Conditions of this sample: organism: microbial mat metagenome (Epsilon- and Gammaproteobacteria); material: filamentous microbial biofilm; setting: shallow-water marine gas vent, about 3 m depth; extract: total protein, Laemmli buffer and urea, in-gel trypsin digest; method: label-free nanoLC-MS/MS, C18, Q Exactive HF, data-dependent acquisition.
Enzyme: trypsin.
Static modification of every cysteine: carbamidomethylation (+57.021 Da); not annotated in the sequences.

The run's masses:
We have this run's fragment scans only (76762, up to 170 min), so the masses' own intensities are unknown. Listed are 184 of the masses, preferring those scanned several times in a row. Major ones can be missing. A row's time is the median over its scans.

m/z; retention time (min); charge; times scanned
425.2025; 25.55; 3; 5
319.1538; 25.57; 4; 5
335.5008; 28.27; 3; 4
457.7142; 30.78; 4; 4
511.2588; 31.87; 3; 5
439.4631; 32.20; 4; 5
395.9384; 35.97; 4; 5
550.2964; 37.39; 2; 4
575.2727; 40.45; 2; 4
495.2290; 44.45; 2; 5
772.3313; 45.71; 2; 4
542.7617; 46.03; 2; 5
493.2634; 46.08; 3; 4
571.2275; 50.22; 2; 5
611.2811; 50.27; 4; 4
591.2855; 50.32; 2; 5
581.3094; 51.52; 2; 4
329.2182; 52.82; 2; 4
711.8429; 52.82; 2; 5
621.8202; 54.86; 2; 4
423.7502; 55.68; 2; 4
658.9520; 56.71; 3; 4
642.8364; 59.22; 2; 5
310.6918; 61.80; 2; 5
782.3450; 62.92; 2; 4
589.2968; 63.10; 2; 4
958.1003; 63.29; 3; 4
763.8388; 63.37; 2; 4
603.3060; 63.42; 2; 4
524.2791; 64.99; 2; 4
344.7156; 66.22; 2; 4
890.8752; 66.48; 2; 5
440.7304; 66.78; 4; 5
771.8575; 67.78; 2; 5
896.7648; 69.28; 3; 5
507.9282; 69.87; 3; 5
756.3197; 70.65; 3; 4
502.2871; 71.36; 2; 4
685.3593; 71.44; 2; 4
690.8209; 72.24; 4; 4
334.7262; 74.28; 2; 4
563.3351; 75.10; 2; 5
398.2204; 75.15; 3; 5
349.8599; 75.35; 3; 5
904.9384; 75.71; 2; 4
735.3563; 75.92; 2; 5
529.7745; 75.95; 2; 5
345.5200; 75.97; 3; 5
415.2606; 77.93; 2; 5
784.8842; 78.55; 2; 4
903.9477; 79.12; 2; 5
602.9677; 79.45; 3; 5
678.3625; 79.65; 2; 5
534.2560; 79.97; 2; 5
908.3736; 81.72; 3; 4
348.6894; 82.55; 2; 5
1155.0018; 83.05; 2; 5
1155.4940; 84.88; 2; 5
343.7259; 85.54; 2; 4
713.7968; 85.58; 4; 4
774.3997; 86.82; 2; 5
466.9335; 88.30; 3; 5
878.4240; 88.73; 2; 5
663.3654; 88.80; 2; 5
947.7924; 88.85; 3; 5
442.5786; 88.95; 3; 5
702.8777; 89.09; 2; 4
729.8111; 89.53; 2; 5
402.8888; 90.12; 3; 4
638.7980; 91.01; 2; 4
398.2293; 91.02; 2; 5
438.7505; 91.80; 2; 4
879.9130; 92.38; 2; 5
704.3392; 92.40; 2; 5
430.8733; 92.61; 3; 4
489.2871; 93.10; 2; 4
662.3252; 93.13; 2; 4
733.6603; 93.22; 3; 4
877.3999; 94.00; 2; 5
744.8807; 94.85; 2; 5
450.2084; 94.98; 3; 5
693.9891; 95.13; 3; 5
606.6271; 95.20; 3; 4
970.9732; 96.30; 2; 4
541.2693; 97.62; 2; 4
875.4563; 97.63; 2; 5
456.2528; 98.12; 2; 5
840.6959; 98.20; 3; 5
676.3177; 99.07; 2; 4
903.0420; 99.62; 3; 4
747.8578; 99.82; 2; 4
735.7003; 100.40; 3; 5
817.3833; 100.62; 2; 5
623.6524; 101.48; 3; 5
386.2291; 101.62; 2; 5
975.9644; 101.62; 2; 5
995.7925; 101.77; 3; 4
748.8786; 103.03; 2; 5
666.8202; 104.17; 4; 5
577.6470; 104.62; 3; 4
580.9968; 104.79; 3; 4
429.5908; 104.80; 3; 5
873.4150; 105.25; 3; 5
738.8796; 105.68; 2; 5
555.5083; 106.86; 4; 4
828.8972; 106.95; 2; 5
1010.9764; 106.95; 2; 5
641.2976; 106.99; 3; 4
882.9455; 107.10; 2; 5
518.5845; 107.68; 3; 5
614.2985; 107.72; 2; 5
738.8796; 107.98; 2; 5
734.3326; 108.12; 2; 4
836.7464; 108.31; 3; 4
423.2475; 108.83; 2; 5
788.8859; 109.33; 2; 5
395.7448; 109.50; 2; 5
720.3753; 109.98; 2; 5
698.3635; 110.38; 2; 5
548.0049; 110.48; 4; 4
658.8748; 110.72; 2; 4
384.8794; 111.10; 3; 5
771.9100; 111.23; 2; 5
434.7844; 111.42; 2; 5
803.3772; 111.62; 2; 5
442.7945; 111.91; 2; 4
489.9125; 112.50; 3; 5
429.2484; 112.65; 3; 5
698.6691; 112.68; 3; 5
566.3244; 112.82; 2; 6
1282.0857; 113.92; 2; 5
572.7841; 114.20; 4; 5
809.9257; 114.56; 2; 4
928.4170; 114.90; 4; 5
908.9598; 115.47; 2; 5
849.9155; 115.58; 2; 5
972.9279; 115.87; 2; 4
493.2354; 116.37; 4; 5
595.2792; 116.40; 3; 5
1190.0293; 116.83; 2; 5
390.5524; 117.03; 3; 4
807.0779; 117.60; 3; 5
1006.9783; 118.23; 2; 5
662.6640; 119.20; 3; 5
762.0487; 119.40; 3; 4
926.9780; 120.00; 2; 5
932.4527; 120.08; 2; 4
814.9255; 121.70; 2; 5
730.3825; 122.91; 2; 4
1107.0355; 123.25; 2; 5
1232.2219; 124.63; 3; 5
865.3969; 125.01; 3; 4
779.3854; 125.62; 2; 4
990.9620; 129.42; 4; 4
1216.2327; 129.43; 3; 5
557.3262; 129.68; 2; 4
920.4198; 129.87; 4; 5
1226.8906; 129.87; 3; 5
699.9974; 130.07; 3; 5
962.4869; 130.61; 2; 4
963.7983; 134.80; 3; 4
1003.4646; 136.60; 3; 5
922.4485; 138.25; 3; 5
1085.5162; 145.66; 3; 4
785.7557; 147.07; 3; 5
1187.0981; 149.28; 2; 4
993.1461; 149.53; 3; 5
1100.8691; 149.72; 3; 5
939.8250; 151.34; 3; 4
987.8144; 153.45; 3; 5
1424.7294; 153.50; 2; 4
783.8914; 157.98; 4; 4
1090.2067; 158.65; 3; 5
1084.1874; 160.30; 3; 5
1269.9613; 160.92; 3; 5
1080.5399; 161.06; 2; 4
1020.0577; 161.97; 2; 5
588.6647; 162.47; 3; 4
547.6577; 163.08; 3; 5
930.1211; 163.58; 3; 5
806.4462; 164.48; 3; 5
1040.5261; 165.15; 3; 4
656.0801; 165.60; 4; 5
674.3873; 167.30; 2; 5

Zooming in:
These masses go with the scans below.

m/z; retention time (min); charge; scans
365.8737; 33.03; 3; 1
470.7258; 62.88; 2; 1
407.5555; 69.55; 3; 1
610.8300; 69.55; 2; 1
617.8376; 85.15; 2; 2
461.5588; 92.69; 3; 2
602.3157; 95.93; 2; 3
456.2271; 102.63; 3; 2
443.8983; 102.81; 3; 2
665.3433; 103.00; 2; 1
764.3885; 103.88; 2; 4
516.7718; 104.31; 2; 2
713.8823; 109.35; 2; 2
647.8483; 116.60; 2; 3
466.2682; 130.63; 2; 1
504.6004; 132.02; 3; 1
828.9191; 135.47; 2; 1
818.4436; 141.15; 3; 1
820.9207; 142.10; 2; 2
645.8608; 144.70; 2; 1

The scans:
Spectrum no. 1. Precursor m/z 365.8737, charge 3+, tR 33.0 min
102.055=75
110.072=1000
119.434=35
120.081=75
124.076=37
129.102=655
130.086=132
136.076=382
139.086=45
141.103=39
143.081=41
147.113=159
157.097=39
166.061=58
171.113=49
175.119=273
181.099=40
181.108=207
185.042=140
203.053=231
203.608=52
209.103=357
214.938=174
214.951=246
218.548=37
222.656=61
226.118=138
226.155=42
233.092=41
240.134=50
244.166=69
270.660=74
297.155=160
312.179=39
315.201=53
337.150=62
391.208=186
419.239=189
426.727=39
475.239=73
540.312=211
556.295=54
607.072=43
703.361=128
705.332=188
Fragment ions: 147.11 is y1; 244.17 is y2; 315.20 is y3; 540.31 is y5; 270.66 is y5++; 209.10 is b2; 419.24 is b4; 556.30 is b5; 391.21 is b7++; 426.73 is b8++; 129.10 is y1-H2O; 130.09 is y1-NH3; 226.16 is y2-H2O; 181.11 is a2; 226.12 is int. PQ; 297.16 is int. PQA; 110.07 is imm(H)
First choice: HAPLHPQAPK
Confidence in the match: very high

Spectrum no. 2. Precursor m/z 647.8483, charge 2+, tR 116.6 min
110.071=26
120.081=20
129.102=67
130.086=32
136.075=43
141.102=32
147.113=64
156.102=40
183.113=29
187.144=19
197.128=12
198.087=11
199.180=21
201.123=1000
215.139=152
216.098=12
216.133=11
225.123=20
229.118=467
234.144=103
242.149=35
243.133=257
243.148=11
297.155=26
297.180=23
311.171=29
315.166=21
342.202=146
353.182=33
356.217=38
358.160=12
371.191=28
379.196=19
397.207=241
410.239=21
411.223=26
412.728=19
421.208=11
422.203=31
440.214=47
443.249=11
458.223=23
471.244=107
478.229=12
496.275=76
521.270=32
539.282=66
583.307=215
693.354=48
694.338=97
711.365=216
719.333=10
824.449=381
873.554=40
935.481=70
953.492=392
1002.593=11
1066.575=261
Fragment ions: 147.11 is y1; 234.14 is y2; 397.21 is y3; 496.28 is y4; 583.31 is y5; 711.37 is y6; 824.45 is y7; 412.73 is y7++; 953.49 is y8; 1066.58 is y9; 229.12 is b2; 342.20 is b3; 471.24 is b4; 129.10 is y1-H2O; 130.09 is y1-NH3; 216.13 is y2-H2O; 379.20 is y3-H2O; 693.35 is y6-H2O; 694.34 is y6-NH3; 935.48 is y8-H2O; 201.12 is a2; 443.25 is a4; 198.09 is int. QS-H2O; 215.14 is int. IE-CO; 216.10 is int. QS; 225.12 is int. IE-H2O; 242.15 is int. IQ; 243.13 is int. IE; 297.16 is int. QSV-H2O; 315.17 is int. QSV; 353.18 is int. EIQ-H2O; 356.22 is int. IIE; 371.19 is int. EIQ; 458.22 is int. EIQS; 478.23 is int. QSVY; 136.08 is imm(Y)
First choice: DIIEIQSVYSK
Confidence in the match: very high

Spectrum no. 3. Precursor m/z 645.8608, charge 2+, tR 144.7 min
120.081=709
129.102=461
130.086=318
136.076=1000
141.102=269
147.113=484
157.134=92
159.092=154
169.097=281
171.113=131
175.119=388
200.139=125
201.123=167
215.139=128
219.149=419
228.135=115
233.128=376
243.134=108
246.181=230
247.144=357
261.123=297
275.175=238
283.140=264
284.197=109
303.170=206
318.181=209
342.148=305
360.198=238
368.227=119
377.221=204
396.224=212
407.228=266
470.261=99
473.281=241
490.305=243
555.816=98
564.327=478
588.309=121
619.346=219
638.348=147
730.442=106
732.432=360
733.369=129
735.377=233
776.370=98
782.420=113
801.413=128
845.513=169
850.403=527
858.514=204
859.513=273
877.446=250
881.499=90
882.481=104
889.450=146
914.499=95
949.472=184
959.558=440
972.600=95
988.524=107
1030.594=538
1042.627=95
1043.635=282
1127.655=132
Fragment ions: 147.11 is y1; 246.18 is y2; 377.22 is y3; 490.31 is y4; 619.35 is y5; 732.43 is y6; 845.51 is y7; 959.56 is y8; 1030.59 is y9; 1127.66 is y10; 564.33 is y10++; 261.12 is b2; 801.41 is b7; 914.50 is b8; 129.10 is y1-H2O; 130.09 is y1-NH3; 360.20 is y3-NH3; 473.28 is y4-NH3; 555.82 is y10-NH3++; 233.13 is a2; 141.10 is int. PA-CO; 169.10 is int. PA; 200.14 is int. NL-CO; 215.14 is int. LE-CO; 228.14 is int. NL; 243.13 is int. LE; 283.14 is int. PAN; 396.22 is int. PANL; 470.26 is int. NLLE; 638.35 is int. PANLLE; 136.08 is imm(Y)
First choice: YPANLLEIMVK
Confidence in the match: very high

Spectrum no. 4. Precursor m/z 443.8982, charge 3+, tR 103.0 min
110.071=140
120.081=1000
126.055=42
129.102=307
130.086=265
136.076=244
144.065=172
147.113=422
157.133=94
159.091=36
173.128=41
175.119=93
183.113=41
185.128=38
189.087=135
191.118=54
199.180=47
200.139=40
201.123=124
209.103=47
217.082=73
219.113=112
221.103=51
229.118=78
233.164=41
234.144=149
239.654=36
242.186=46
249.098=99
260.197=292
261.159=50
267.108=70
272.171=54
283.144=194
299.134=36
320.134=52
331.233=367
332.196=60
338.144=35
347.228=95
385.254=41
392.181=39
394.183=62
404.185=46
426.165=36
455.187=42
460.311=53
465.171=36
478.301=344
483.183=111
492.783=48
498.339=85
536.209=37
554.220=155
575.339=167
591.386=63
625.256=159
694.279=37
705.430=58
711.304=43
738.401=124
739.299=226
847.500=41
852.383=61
Fragment ions: 147.11 is y1; 260.20 is y2; 331.23 is y3; 478.30 is y4; 239.65 is y4++; 591.39 is y5; 705.43 is y6; 847.50 is y8; 492.78 is y9++; 217.08 is b2; 483.18 is b4; 554.22 is b5; 625.26 is b6; 739.30 is b7; 852.38 is b8; 129.10 is y1-H2O; 130.09 is y1-NH3; 242.19 is y2-H2O; 465.17 is b4-H2O; 536.21 is b5-H2O; 189.09 is a2; 455.19 is a4; 711.30 is a7; 157.13 is int. AL-CO; 185.13 is int. AL; 191.12 is int. FA-CO; 209.10 is int. HA; 219.11 is int. FA; 233.16 is int. LF-CO; 249.10 is int. EH-H2O; 261.16 is int. LF; 267.11 is int. EH; 320.13 is int. EHA-H2O; 332.20 is int. LFA; 338.14 is int. EHA; 394.18 is int. HAAN; 110.07 is imm(H); 120.08 is imm(F)
First choice: DTEHAANLFALK
Confidence in the match: very high

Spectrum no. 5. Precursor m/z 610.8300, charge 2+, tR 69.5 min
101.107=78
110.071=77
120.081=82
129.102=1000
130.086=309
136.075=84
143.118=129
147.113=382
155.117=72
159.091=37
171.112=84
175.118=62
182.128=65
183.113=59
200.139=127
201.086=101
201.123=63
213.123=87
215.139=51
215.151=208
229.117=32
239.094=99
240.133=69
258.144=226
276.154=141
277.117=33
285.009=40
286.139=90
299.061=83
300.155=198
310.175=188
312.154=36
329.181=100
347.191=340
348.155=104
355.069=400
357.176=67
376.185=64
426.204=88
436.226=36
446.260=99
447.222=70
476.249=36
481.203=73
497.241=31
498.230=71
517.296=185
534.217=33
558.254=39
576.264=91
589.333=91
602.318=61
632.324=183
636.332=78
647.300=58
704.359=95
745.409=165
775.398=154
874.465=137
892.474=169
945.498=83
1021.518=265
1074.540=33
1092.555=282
Fragment ions: 147.11 is y1; 276.15 is y2; 347.19 is y3; 446.26 is y4; 517.30 is y5; 632.32 is y6; 745.41 is y7; 892.47 is y8; 1021.52 is y9; 1092.56 is y10; 200.14 is b2; 329.18 is b3; 476.25 is b4; 589.33 is b5; 704.36 is b6; 775.40 is b7; 874.47 is b8; 945.50 is b9; 1074.54 is b10; 129.10 is y1-H2O; 130.09 is y1-NH3; 258.14 is y2-H2O; 182.13 is b2-H2O; 183.11 is b2-NH3; 312.15 is b3-NH3; 101.11 is a1; 602.32 is p-NH3++; 143.12 is int. AV-CO; 171.11 is int. AV; 201.09 is int. AE; 201.12 is int. ID-CO; 229.12 is int. ID; 277.12 is int. EF; 286.14 is int. DAV; 300.16 is int. IDA; 348.16 is int. AEF; 357.18 is int. DAVA; 376.19 is int. FID; 447.22 is int. FIDA; 120.08 is imm(F)
First choice: KAEFIDAVAEK
Confidence in the match: very high

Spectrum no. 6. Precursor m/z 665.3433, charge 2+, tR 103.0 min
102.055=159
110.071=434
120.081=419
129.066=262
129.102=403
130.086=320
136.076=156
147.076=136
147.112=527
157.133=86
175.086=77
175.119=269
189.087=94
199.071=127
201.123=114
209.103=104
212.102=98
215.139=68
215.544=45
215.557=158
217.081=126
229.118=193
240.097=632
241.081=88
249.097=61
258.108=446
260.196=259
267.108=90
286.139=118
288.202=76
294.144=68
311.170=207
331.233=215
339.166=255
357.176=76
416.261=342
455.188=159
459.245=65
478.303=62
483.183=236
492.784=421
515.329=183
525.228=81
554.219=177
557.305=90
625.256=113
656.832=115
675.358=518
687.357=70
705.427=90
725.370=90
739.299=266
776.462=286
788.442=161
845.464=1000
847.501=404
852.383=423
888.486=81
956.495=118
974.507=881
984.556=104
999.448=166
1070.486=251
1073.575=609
The same neutral mass as scan 4, in a different charge state and at about the same time. The peaks in common include scan 4's b8, y1, y2, y3, y4, y6, y8 and y9++.
Fragment ions: 147.11 is y1; 260.20 is y2; 331.23 is y3; 478.30 is y4; 705.43 is y6; 776.46 is y7; 847.50 is y8; 984.56 is y9; 492.78 is y9++; 557.31 is y10++; 217.08 is b2; 483.18 is b4; 554.22 is b5; 625.26 is b6; 739.30 is b7; 852.38 is b8; 999.45 is b9; 1070.49 is b10; 129.10 is y1-H2O; 130.09 is y1-NH3; 199.07 is b2-H2O; 189.09 is a2; 455.19 is a4; 656.83 is p-NH3++; 102.06 is imm(E); 110.07 is imm(H); 120.08 is imm(F)
First choice: DTEHAANLFALK
Confidence in the match: very high

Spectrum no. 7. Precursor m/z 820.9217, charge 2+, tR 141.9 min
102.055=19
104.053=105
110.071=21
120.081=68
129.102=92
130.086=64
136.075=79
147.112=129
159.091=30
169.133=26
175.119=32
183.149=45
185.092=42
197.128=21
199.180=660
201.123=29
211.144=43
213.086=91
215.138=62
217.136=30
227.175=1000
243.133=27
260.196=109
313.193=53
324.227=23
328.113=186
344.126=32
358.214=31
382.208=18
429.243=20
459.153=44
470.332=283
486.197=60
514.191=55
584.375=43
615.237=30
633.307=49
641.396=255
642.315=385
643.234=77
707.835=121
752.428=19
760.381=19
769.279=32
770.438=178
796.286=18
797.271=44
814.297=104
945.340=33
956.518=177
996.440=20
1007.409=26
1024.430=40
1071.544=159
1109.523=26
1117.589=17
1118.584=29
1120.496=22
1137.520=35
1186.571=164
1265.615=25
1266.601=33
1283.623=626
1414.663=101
Fragment ions: 147.11 is y1; 260.20 is y2; 470.33 is y4; 584.38 is y5; 641.40 is y6; 770.44 is y7; 956.52 is y8; 1071.54 is y9; 1186.57 is y10; 1283.62 is y11; 642.32 is y11++; 1414.66 is y12; 707.84 is y12++; 227.18 is b2; 358.21 is b3; 129.10 is y1-H2O; 130.09 is y1-NH3; 752.43 is y7-H2O; 1265.62 is y11-H2O; 1266.60 is y11-NH3; 633.31 is y11-H2O++; 199.18 is a2; 183.15 is int. PL-CO; 185.09 is int. PD-CO; 211.14 is int. PL; 213.09 is int. PD; 324.23 is int. PLL; 328.11 is int. PDD; 344.13 is int. MPD; 382.21 is int. GNPL; 459.15 is int. MPDD; 514.19 is int. PDDW; 643.23 is int. PDDWE; 102.06 is imm(E); 104.05 is imm(M); 159.09 is imm(W)
First choice: ILMPDDWEGNPLLK
Confidence in the match: very high

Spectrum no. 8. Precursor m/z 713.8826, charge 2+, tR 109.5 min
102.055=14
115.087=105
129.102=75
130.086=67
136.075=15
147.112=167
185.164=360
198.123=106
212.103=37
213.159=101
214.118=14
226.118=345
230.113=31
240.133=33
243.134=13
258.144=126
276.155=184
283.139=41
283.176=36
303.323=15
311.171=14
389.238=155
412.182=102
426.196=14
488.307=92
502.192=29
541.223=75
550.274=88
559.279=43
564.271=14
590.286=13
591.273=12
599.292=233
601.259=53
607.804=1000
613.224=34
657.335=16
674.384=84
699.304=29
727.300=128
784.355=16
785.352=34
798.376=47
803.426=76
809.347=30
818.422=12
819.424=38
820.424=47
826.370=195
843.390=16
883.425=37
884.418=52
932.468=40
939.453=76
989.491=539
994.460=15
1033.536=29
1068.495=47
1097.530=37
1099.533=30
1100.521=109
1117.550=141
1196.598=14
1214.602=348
Fragment ions: 147.11 is y1; 276.16 is y2; 389.24 is y3; 488.31 is y4; 674.38 is y5; 803.43 is y6; 932.47 is y7; 989.49 is y8; 1117.55 is y9; 559.28 is y9++; 1214.60 is y10; 607.80 is y10++; 657.34 is y11++; 213.16 is b2; 939.45 is b8; 129.10 is y1-H2O; 130.09 is y1-NH3; 258.14 is y2-H2O; 1099.53 is y9-H2O; 1100.52 is y9-NH3; 550.27 is y9-H2O++; 1196.60 is y10-H2O; 599.29 is y10-NH3++; 185.16 is a2; 198.12 is int. PQ-CO; 226.12 is int. PQ; 243.13 is int. IE; 283.14 is int. PQG; 412.18 is int. PQGE; 502.19 is int. GEEW; 541.22 is int. PQGEE; 727.30 is int. PQGEEW; 102.06 is imm(E)
First choice: IVPQGEEWVIEK
Confidence in the match: very high

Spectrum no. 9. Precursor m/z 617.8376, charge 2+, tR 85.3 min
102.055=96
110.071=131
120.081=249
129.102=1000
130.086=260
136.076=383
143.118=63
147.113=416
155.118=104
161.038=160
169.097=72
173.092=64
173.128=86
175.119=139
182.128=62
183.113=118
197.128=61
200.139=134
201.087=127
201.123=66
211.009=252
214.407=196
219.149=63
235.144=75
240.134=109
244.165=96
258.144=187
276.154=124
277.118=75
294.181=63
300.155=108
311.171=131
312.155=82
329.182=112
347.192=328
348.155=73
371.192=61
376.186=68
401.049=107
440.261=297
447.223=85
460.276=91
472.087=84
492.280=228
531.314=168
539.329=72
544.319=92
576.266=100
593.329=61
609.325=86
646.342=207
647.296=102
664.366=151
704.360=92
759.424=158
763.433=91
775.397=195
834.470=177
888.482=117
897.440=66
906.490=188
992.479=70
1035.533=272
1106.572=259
Fragment ions: -
First choice: unassigned

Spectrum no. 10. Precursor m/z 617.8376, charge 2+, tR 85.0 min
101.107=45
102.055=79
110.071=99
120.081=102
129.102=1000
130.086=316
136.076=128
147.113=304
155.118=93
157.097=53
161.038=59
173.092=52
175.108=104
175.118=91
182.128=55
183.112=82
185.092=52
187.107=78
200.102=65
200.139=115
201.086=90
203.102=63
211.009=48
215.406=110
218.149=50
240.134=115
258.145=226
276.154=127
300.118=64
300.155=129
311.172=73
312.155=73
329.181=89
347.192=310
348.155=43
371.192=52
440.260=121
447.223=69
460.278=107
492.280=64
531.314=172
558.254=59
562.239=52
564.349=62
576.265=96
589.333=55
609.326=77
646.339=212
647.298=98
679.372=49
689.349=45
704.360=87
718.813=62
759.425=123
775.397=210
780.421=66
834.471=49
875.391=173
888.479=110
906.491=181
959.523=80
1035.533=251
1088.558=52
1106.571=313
Fragment ions: -
First choice: unknown

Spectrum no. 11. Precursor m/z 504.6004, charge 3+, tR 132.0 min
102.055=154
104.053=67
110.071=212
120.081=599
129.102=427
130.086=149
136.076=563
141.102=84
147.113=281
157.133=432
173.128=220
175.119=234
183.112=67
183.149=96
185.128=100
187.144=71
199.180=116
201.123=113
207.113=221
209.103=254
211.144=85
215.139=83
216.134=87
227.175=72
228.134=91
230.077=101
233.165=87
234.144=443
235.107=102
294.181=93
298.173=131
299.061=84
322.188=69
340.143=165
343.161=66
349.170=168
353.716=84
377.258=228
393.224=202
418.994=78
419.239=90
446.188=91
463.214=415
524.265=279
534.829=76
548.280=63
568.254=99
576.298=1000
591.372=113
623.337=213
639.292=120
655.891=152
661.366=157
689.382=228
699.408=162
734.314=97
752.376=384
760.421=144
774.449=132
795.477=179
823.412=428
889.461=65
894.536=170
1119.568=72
Fragment ions: 147.11 is y1; 234.14 is y2; 349.17 is y3; 463.21 is y4; 576.30 is y5; 689.38 is y6; 760.42 is y7; 889.46 is y8; 1119.57 is y10; 185.13 is b2; 393.22 is b4; 524.27 is b5; 623.34 is b6; 752.38 is b7; 823.41 is b8; 129.10 is y1-H2O; 130.09 is y1-NH3; 216.13 is y2-H2O; 446.19 is y4-NH3; 157.13 is a2; 199.18 is int. IL-CO; 209.10 is int. AH; 227.18 is int. IL; 228.13 is int. LN; 230.08 is int. ND; 322.19 is int. IAH; 340.14 is int. AHM; 343.16 is int. LND; 102.06 is imm(E); 104.05 is imm(M); 110.07 is imm(H)
First choice: AIAHMVEAILNDSK
Confidence in the match: very high

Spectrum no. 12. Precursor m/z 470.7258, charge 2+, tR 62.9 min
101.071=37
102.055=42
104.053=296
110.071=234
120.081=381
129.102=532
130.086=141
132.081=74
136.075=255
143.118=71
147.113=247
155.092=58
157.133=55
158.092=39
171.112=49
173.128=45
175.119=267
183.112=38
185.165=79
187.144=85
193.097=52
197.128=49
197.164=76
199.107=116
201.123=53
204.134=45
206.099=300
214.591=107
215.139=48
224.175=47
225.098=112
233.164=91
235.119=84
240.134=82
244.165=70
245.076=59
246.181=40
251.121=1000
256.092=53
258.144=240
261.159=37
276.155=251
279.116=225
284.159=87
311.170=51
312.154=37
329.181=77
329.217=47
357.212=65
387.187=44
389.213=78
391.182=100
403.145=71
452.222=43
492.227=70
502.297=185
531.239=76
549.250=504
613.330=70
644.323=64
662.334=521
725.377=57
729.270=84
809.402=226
Fragment ions: 147.11 is y1; 276.16 is y2; 391.18 is y3; 492.23 is y4; 549.25 is y5; 662.33 is y6; 809.40 is y7; 279.12 is b2; 129.10 is y1-H2O; 130.09 is y1-NH3; 258.14 is y2-H2O; 531.24 is y5-H2O; 644.32 is y6-H2O; 251.12 is a2; 143.12 is int. IG-CO; 171.11 is int. IG; 233.16 is int. FI-CO; 245.08 is int. DE; 261.16 is int. FI; 387.19 is int. IGTD; 403.15 is int. GTDE; 102.06 is imm(E); 104.05 is imm(M); 120.08 is imm(F)
First choice: MFIGTDEK
Confidence in the match: very high

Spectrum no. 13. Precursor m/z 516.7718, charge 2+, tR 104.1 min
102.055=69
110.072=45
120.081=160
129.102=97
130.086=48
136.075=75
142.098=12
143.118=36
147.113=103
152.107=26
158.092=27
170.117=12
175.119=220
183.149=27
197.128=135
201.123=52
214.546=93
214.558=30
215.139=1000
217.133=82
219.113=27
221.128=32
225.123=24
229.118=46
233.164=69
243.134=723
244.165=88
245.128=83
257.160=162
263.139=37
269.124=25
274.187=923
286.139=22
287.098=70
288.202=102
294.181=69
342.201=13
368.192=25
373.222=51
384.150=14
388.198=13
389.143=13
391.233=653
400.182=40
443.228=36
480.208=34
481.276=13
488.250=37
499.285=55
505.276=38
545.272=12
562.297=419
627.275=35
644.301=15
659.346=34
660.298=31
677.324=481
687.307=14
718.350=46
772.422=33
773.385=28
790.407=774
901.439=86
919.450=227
Fragment ions: 147.11 is y1; 294.18 is y2; 391.23 is y3; 505.28 is y4; 562.30 is y5; 677.32 is y6; 790.41 is y7; 919.45 is y8; 243.13 is b2; 129.10 is y1-H2O; 130.09 is y1-NH3; 373.22 is y3-H2O; 488.25 is y4-NH3; 545.27 is y5-NH3; 660.30 is y6-NH3; 773.39 is y7-NH3; 901.44 is y8-H2O; 225.12 is b2-H2O; 215.14 is a2; 201.12 is int. LD-CO; 217.13 is int. PF-CO; 229.12 is int. LD; 245.13 is int. PF; 269.12 is int. GNP; 286.14 is int. LDG; 287.10 is int. DGN; 384.15 is int. DGNP; 400.18 is int. LDGN; 102.06 is imm(E); 120.08 is imm(F)
First choice: LELDGNPFK
Confidence in the match: very high

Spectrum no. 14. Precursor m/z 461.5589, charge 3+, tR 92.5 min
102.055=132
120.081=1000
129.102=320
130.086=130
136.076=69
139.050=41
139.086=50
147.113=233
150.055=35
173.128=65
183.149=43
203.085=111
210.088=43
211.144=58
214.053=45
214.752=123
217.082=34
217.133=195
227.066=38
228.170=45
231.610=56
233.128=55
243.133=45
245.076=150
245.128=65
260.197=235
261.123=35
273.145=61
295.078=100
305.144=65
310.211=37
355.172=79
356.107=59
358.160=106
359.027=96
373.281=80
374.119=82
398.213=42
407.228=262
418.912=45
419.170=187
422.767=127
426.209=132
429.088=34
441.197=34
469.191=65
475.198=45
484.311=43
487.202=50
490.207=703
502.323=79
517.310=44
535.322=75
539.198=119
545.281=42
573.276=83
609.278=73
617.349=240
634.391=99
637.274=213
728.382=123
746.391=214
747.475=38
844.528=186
Fragment ions: 147.11 is y1; 260.20 is y2; 373.28 is y3; 502.32 is y4; 617.35 is y5; 746.39 is y6; 419.17 is b3; 210.09 is b3++; 490.21 is b4; 637.27 is b5; 129.10 is y1-H2O; 130.09 is y1-NH3; 484.31 is y4-H2O; 728.38 is y6-H2O; 355.17 is b3-CH4SO; 426.21 is b4-CH4SO; 573.28 is b5-CH4SO; 609.28 is a5; 217.08 is int. ED-CO; 227.07 is int. ED-H2O; 243.13 is int. EL; 245.08 is int. ED; 356.11 is int. EDE-H2O; 358.16 is int. DEL; 374.12 is int. EDE; 487.20 is int. EDEL; 102.06 is imm(E); 120.08 is imm(F)
First choice: M(ox)RDAFEDELLK
Confidence in the match: very high

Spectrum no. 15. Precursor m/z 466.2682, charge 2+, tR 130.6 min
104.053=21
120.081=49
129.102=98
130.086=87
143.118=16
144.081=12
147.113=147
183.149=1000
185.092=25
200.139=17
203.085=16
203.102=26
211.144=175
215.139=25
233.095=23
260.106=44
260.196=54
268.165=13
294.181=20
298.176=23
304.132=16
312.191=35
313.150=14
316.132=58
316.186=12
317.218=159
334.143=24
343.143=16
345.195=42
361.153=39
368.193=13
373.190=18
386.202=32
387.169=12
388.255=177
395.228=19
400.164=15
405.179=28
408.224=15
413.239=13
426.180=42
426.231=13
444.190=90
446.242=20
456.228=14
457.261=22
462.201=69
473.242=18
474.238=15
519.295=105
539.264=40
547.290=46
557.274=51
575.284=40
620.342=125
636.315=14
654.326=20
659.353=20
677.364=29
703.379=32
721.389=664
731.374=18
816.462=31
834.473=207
Fragment ions: 147.11 is y1; 260.20 is y2; 317.22 is y3; 388.26 is y4; 519.30 is y5; 620.34 is y6; 721.39 is y7; 834.47 is y8; 211.14 is b2; 312.19 is b3; 413.24 is b4; 129.10 is y1-H2O; 130.09 is y1-NH3; 703.38 is y7-H2O; 816.46 is y8-H2O; 294.18 is b3-H2O; 395.23 is b4-H2O; 654.33 is b7-H2O; 183.15 is a2; 457.26 is p-H2O++; 185.09 is int. TT-H2O; 203.09 is int. MA; 203.10 is int. TT; 215.14 is int. IT; 233.10 is int. TM; 260.11 is int. MAG; 298.18 is int. ITT-H2O; 304.13 is int. TMA; 316.13 is int. TTM-H2O; 316.19 is int. ITT; 334.14 is int. TTM; 361.15 is int. TMAG; 373.19 is int. MAGI; 405.18 is int. TTMA; 104.05 is imm(M)
First choice: PITTMAGIK
Confidence in the match: very high

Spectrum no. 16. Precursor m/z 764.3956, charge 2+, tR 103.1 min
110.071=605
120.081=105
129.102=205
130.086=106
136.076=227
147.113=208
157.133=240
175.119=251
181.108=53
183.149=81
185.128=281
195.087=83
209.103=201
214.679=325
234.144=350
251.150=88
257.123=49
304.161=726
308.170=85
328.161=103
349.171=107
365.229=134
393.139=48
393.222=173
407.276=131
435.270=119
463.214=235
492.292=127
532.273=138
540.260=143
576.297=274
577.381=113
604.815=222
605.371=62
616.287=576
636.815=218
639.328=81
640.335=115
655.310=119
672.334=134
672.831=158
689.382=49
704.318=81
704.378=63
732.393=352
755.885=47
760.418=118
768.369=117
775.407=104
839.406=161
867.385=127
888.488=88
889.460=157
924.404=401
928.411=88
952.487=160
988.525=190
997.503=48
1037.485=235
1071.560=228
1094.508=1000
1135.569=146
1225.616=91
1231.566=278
Compared with scan 11, the neutral mass is about 16.00 Da heavier. Shared peaks include scan 11's y1, y2, y3, y4, y5, y6, y7 and y8. Moved by the same mass: scan 11's b5 to 540.26, b6 to 639.33, b7 to 768.37, b8 to 839.41, y10 to 1135.57.
Fragment ions: 147.11 is y1; 234.14 is y2; 349.17 is y3; 463.21 is y4; 576.30 is y5; 689.38 is y6; 760.42 is y7; 889.46 is y8; 988.53 is y9; 1135.57 is y10; 636.82 is y11++; 672.33 is y12++; 185.13 is b2; 393.22 is b4; 540.26 is b5; 639.33 is b6; 768.37 is b7; 839.41 is b8; 952.49 is b9; 129.10 is y1-H2O; 130.09 is y1-NH3; 1071.56 is y10-CH4SO; 604.82 is y11-CH4SO++; 640.34 is y12-CH4SO++; 775.41 is b8-CH4SO; 888.49 is b9-CH4SO; 157.13 is a2; 365.23 is a4; 732.39 is p-CH4SO++; 755.89 is p-NH3++; 110.07 is imm(H); 672.83 is y12++ iso1
First choice: AIAHM(ox)VEAILNDSK
Confidence in the match: very high

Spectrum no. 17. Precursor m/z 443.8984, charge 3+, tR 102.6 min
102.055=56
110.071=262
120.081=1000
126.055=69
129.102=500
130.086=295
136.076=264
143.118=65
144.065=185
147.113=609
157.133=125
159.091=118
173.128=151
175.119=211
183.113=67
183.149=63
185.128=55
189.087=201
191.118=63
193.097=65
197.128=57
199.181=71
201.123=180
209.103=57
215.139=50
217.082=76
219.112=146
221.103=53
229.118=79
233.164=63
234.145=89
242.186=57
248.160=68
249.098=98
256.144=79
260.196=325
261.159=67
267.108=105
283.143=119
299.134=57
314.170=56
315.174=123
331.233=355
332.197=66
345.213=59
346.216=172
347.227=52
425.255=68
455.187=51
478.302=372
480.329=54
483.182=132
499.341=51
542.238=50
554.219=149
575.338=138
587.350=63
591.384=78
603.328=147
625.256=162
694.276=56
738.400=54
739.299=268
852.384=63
Same precursor as scan 4 and at about the same time. The peaks in common include scan 4's b6, b7, b8, y1, y2, y3, y4 and y5.
Fragment ions: 147.11 is y1; 260.20 is y2; 331.23 is y3; 478.30 is y4; 591.38 is y5; 217.08 is b2; 483.18 is b4; 554.22 is b5; 625.26 is b6; 739.30 is b7; 852.38 is b8; 129.10 is y1-H2O; 130.09 is y1-NH3; 242.19 is y2-H2O; 189.09 is a2; 455.19 is a4; 157.13 is int. AL-CO; 185.13 is int. AL; 191.12 is int. FA-CO; 209.10 is int. HA; 219.11 is int. FA; 233.16 is int. LF-CO; 249.10 is int. EH-H2O; 261.16 is int. LF; 267.11 is int. EH; 332.20 is int. LFA; 102.06 is imm(E); 110.07 is imm(H); 120.08 is imm(F)
First choice: DTEHAANLFALK
Confidence in the match: very high

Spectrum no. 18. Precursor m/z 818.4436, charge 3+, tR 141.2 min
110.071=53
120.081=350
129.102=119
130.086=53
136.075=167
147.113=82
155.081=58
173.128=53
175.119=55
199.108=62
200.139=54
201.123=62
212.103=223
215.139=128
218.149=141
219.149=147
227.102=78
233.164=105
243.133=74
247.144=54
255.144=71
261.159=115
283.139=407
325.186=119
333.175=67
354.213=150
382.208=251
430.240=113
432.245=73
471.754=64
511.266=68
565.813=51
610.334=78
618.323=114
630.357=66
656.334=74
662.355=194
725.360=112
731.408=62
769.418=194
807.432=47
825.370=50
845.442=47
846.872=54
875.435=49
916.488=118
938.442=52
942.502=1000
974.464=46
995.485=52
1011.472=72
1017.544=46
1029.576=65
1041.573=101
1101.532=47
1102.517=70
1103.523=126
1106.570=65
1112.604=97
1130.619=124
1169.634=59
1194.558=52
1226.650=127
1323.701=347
Fragment ions: 147.11 is y1; 218.15 is y2; 333.18 is y3; 432.25 is y4; 618.32 is y5; 731.41 is y6; 845.44 is y7; 942.50 is y8; 471.75 is y8++; 1041.57 is y9; 1112.60 is y10; 1169.63 is y11; 1226.65 is y12; 1323.70 is y13; 662.36 is y13++; 656.33 is b6; 769.42 is b7; 916.49 is b8; 1029.58 is b9; 1130.62 is b10; 565.81 is b10++; 129.10 is y1-H2O; 130.09 is y1-NH3; 200.14 is y2-H2O; 201.12 is y2-NH3; 325.19 is b3-NH3; 155.08 is int. PG; 199.11 is int. TP; 212.10 is int. PN; 215.14 is int. LT; 233.16 is int. IF-CO; 261.16 is int. IF; 283.14 is int. PGGA; 382.21 is int. AVPN; 511.27 is int. PNIW; 610.33 is int. PNIWV; 725.36 is int. PNIWVD; 120.08 is imm(F)
First choice: VNKDAQIFLTPGGAVPNIWVDAK
Confidence in the match: very high

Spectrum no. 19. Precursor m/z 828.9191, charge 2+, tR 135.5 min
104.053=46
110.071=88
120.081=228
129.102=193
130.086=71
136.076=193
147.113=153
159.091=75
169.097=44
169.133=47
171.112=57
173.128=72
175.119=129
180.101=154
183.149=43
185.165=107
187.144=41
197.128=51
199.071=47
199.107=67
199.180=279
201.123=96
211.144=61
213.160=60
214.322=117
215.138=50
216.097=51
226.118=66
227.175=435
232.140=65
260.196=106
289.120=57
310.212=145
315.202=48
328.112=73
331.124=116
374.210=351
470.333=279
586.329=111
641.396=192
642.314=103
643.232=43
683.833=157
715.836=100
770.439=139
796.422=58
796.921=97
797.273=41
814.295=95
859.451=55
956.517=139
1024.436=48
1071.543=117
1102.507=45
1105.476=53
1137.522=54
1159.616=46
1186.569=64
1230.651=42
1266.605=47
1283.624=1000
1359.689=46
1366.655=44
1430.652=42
Relative to scan 7, this peptide measures about 15.99 Da heavier. Recurring here: that scan's y4, y6, y7, y8, y9, y10, y11 and y11++. Shifted by that mass, divided by the ion's charge: scan 7's b3 to 374.21, y12 to 1430.65, y12++ to 715.84.
Fragment ions: 147.11 is y1; 260.20 is y2; 470.33 is y4; 641.40 is y6; 770.44 is y7; 956.52 is y8; 1071.54 is y9; 1186.57 is y10; 1283.62 is y11; 642.31 is y11++; 1430.65 is y12; 715.84 is y12++; 227.18 is b2; 374.21 is b3; 129.10 is y1-H2O; 130.09 is y1-NH3; 1266.61 is y11-NH3; 1366.66 is y12-CH4SO; 683.83 is y12-CH4SO++; 310.21 is b3-CH4SO; 199.18 is a2; 796.92 is p-CH4SO++; 183.15 is int. PL-CO; 211.14 is int. PL; 328.11 is int. PDD; 643.23 is int. PDDWE; 104.05 is imm(M); 159.09 is imm(W)
First choice: ILM(ox)PDDWEGNPLLK
Confidence in the match: very high

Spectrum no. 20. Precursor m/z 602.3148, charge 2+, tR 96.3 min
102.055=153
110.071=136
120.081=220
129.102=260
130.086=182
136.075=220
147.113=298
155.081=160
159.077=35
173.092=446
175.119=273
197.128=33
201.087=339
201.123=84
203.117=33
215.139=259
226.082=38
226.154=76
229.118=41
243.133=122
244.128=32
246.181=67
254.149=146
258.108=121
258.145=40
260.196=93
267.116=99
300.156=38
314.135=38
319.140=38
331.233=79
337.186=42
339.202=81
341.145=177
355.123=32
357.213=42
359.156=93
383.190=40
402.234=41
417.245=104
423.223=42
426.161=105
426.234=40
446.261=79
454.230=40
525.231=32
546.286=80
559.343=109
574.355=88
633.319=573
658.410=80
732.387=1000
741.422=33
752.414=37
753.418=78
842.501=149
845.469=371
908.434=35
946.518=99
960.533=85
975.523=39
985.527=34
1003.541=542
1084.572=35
Fragment ions: 175.12 is y1; 417.25 is y3; 546.29 is y4; 633.32 is y5; 732.39 is y6; 845.47 is y7; 946.52 is y8; 1003.54 is y9; 201.09 is b2; 258.11 is b3; 359.16 is b4; 985.53 is y9-H2O; 341.15 is b4-H2O; 454.23 is b5-H2O; 173.09 is a2; 159.08 is int. GT; 197.13 is int. TI-H2O; 215.14 is int. TI; 243.13 is int. EL; 102.06 is imm(E)
First choice: AEGTIVSELER
Confidence in the match: very high

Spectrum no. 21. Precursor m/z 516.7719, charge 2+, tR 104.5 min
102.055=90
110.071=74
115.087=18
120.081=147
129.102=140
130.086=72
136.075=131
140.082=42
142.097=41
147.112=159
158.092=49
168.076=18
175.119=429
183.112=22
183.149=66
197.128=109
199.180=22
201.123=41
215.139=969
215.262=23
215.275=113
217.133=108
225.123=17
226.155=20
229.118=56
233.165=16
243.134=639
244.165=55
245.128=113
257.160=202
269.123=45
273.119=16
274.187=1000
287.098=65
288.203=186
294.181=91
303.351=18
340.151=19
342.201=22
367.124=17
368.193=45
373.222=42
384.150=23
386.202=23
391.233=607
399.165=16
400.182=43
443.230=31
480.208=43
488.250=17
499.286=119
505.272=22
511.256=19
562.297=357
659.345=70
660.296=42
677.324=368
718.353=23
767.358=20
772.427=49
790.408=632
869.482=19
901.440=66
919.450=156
Same precursor as scan 13 and at about the same time. Shared peaks include scan 13's y1, y2, y3, y4, y5, y6, y7 and y8.
Fragment ions: 147.11 is y1; 294.18 is y2; 391.23 is y3; 505.27 is y4; 562.30 is y5; 677.32 is y6; 790.41 is y7; 919.45 is y8; 243.13 is b2; 129.10 is y1-H2O; 130.09 is y1-NH3; 373.22 is y3-H2O; 488.25 is y4-NH3; 660.30 is y6-NH3; 901.44 is y8-H2O; 225.12 is b2-H2O; 215.14 is a2; 201.12 is int. LD-CO; 217.13 is int. PF-CO; 229.12 is int. LD; 245.13 is int. PF; 269.12 is int. GNP; 287.10 is int. DGN; 384.15 is int. DGNP; 400.18 is int. LDGN; 102.06 is imm(E); 120.08 is imm(F)
First choice: LELDGNPFK
Confidence in the match: very high

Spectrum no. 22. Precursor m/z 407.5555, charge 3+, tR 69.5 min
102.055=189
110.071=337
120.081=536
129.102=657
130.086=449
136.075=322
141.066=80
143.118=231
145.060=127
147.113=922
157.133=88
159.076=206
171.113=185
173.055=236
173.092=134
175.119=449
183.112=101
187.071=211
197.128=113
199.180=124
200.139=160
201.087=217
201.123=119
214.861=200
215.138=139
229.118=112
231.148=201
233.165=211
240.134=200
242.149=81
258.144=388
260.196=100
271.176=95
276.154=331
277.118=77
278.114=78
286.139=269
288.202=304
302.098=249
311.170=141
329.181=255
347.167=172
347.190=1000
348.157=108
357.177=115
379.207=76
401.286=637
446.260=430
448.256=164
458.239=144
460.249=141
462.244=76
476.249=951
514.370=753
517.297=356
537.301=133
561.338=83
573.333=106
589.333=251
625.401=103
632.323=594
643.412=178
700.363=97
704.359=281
The same neutral mass as scan 5, at another charge and at about the same time. The peaks in common include that scan's b5, b6, y1, y2, y3, y4, y5 and y6.
Fragment ions: 147.11 is y1; 276.15 is y2; 347.19 is y3; 446.26 is y4; 517.30 is y5; 632.32 is y6; 200.14 is b2; 329.18 is b3; 476.25 is b4; 589.33 is b5; 704.36 is b6; 129.10 is y1-H2O; 130.09 is y1-NH3; 258.14 is y2-H2O; 183.11 is b2-NH3; 311.17 is b3-H2O; 458.24 is b4-H2O; 448.26 is a4; 561.34 is a5; 143.12 is int. AV-CO; 159.08 is int. DA-CO; 171.11 is int. AV; 173.09 is int. AE-CO; 187.07 is int. DA; 201.09 is int. AE; 201.12 is int. ID-CO; 229.12 is int. ID; 242.15 is int. AVA; 277.12 is int. EF; 286.14 is int. DAV; 348.16 is int. AEF; 357.18 is int. DAVA; 102.06 is imm(E); 120.08 is imm(F)
First choice: KAEFIDAVAEK
Confidence in the match: very high

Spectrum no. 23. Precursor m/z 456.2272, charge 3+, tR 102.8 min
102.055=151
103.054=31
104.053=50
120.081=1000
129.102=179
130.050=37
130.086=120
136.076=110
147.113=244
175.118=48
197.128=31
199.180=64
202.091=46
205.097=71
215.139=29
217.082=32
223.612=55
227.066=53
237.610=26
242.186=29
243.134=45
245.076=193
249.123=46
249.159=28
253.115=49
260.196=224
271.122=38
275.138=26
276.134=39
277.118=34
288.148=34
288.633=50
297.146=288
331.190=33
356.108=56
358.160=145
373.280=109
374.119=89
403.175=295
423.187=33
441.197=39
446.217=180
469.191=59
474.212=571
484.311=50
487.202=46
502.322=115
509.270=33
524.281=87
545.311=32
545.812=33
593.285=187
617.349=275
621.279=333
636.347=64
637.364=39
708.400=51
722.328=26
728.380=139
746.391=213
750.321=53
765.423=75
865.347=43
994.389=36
Compared with scan 14, the neutral mass is about 16.00 Da lighter. The peaks in common include scan 14's y1, y2, y3, y4, y5 and y6. Moved by the same mass, divided by the ion's charge: scan 14's b3 to 403.18, b3++ to 202.09, b4 to 474.21, b5 to 621.28.
Fragment ions: 147.11 is y1; 260.20 is y2; 373.28 is y3; 502.32 is y4; 617.35 is y5; 746.39 is y6; 288.15 is b2; 403.18 is b3; 202.09 is b3++; 474.21 is b4; 237.61 is b4++; 621.28 is b5; 750.32 is b6; 865.35 is b7; 994.39 is b8; 129.10 is y1-H2O; 130.09 is y1-NH3; 242.19 is y2-H2O; 484.31 is y4-H2O; 728.38 is y6-H2O; 271.12 is b2-NH3; 446.22 is a4; 593.29 is a5; 722.33 is a6; 215.14 is int. EL-CO; 217.08 is int. ED-CO; 227.07 is int. ED-H2O; 243.13 is int. EL; 245.08 is int. ED; 249.12 is int. FE-CO; 277.12 is int. FE; 356.11 is int. EDE-H2O; 358.16 is int. DEL; 374.12 is int. EDE; 487.20 is int. EDEL; 102.06 is imm(E); 104.05 is imm(M); 120.08 is imm(F)
First choice: MRDAFEDELLK
Confidence in the match: very high

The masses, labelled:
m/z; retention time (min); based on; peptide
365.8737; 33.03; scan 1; HAPLHPQAPK
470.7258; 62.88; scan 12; MFIGTDEK
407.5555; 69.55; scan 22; KAEFIDAVAEK
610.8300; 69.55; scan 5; KAEFIDAVAEK
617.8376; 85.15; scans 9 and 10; not assigned
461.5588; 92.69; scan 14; M(ox)RDAFEDELLK
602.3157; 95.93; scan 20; AEGTIVSELER
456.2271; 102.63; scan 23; MRDAFEDELLK
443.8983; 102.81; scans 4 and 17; DTEHAANLFALK
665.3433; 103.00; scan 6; DTEHAANLFALK
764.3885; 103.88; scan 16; AIAHM(ox)VEAILNDSK
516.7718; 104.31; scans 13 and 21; LELDGNPFK
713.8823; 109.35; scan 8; IVPQGEEWVIEK
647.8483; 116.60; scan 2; DIIEIQSVYSK
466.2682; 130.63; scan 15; PITTMAGIK
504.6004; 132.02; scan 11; AIAHMVEAILNDSK
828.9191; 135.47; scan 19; ILM(ox)PDDWEGNPLLK
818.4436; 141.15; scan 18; VNKDAQIFLTPGGAVPNIWVDAK
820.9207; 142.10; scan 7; ILMPDDWEGNPLLK
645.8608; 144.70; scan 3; YPANLLEIMVK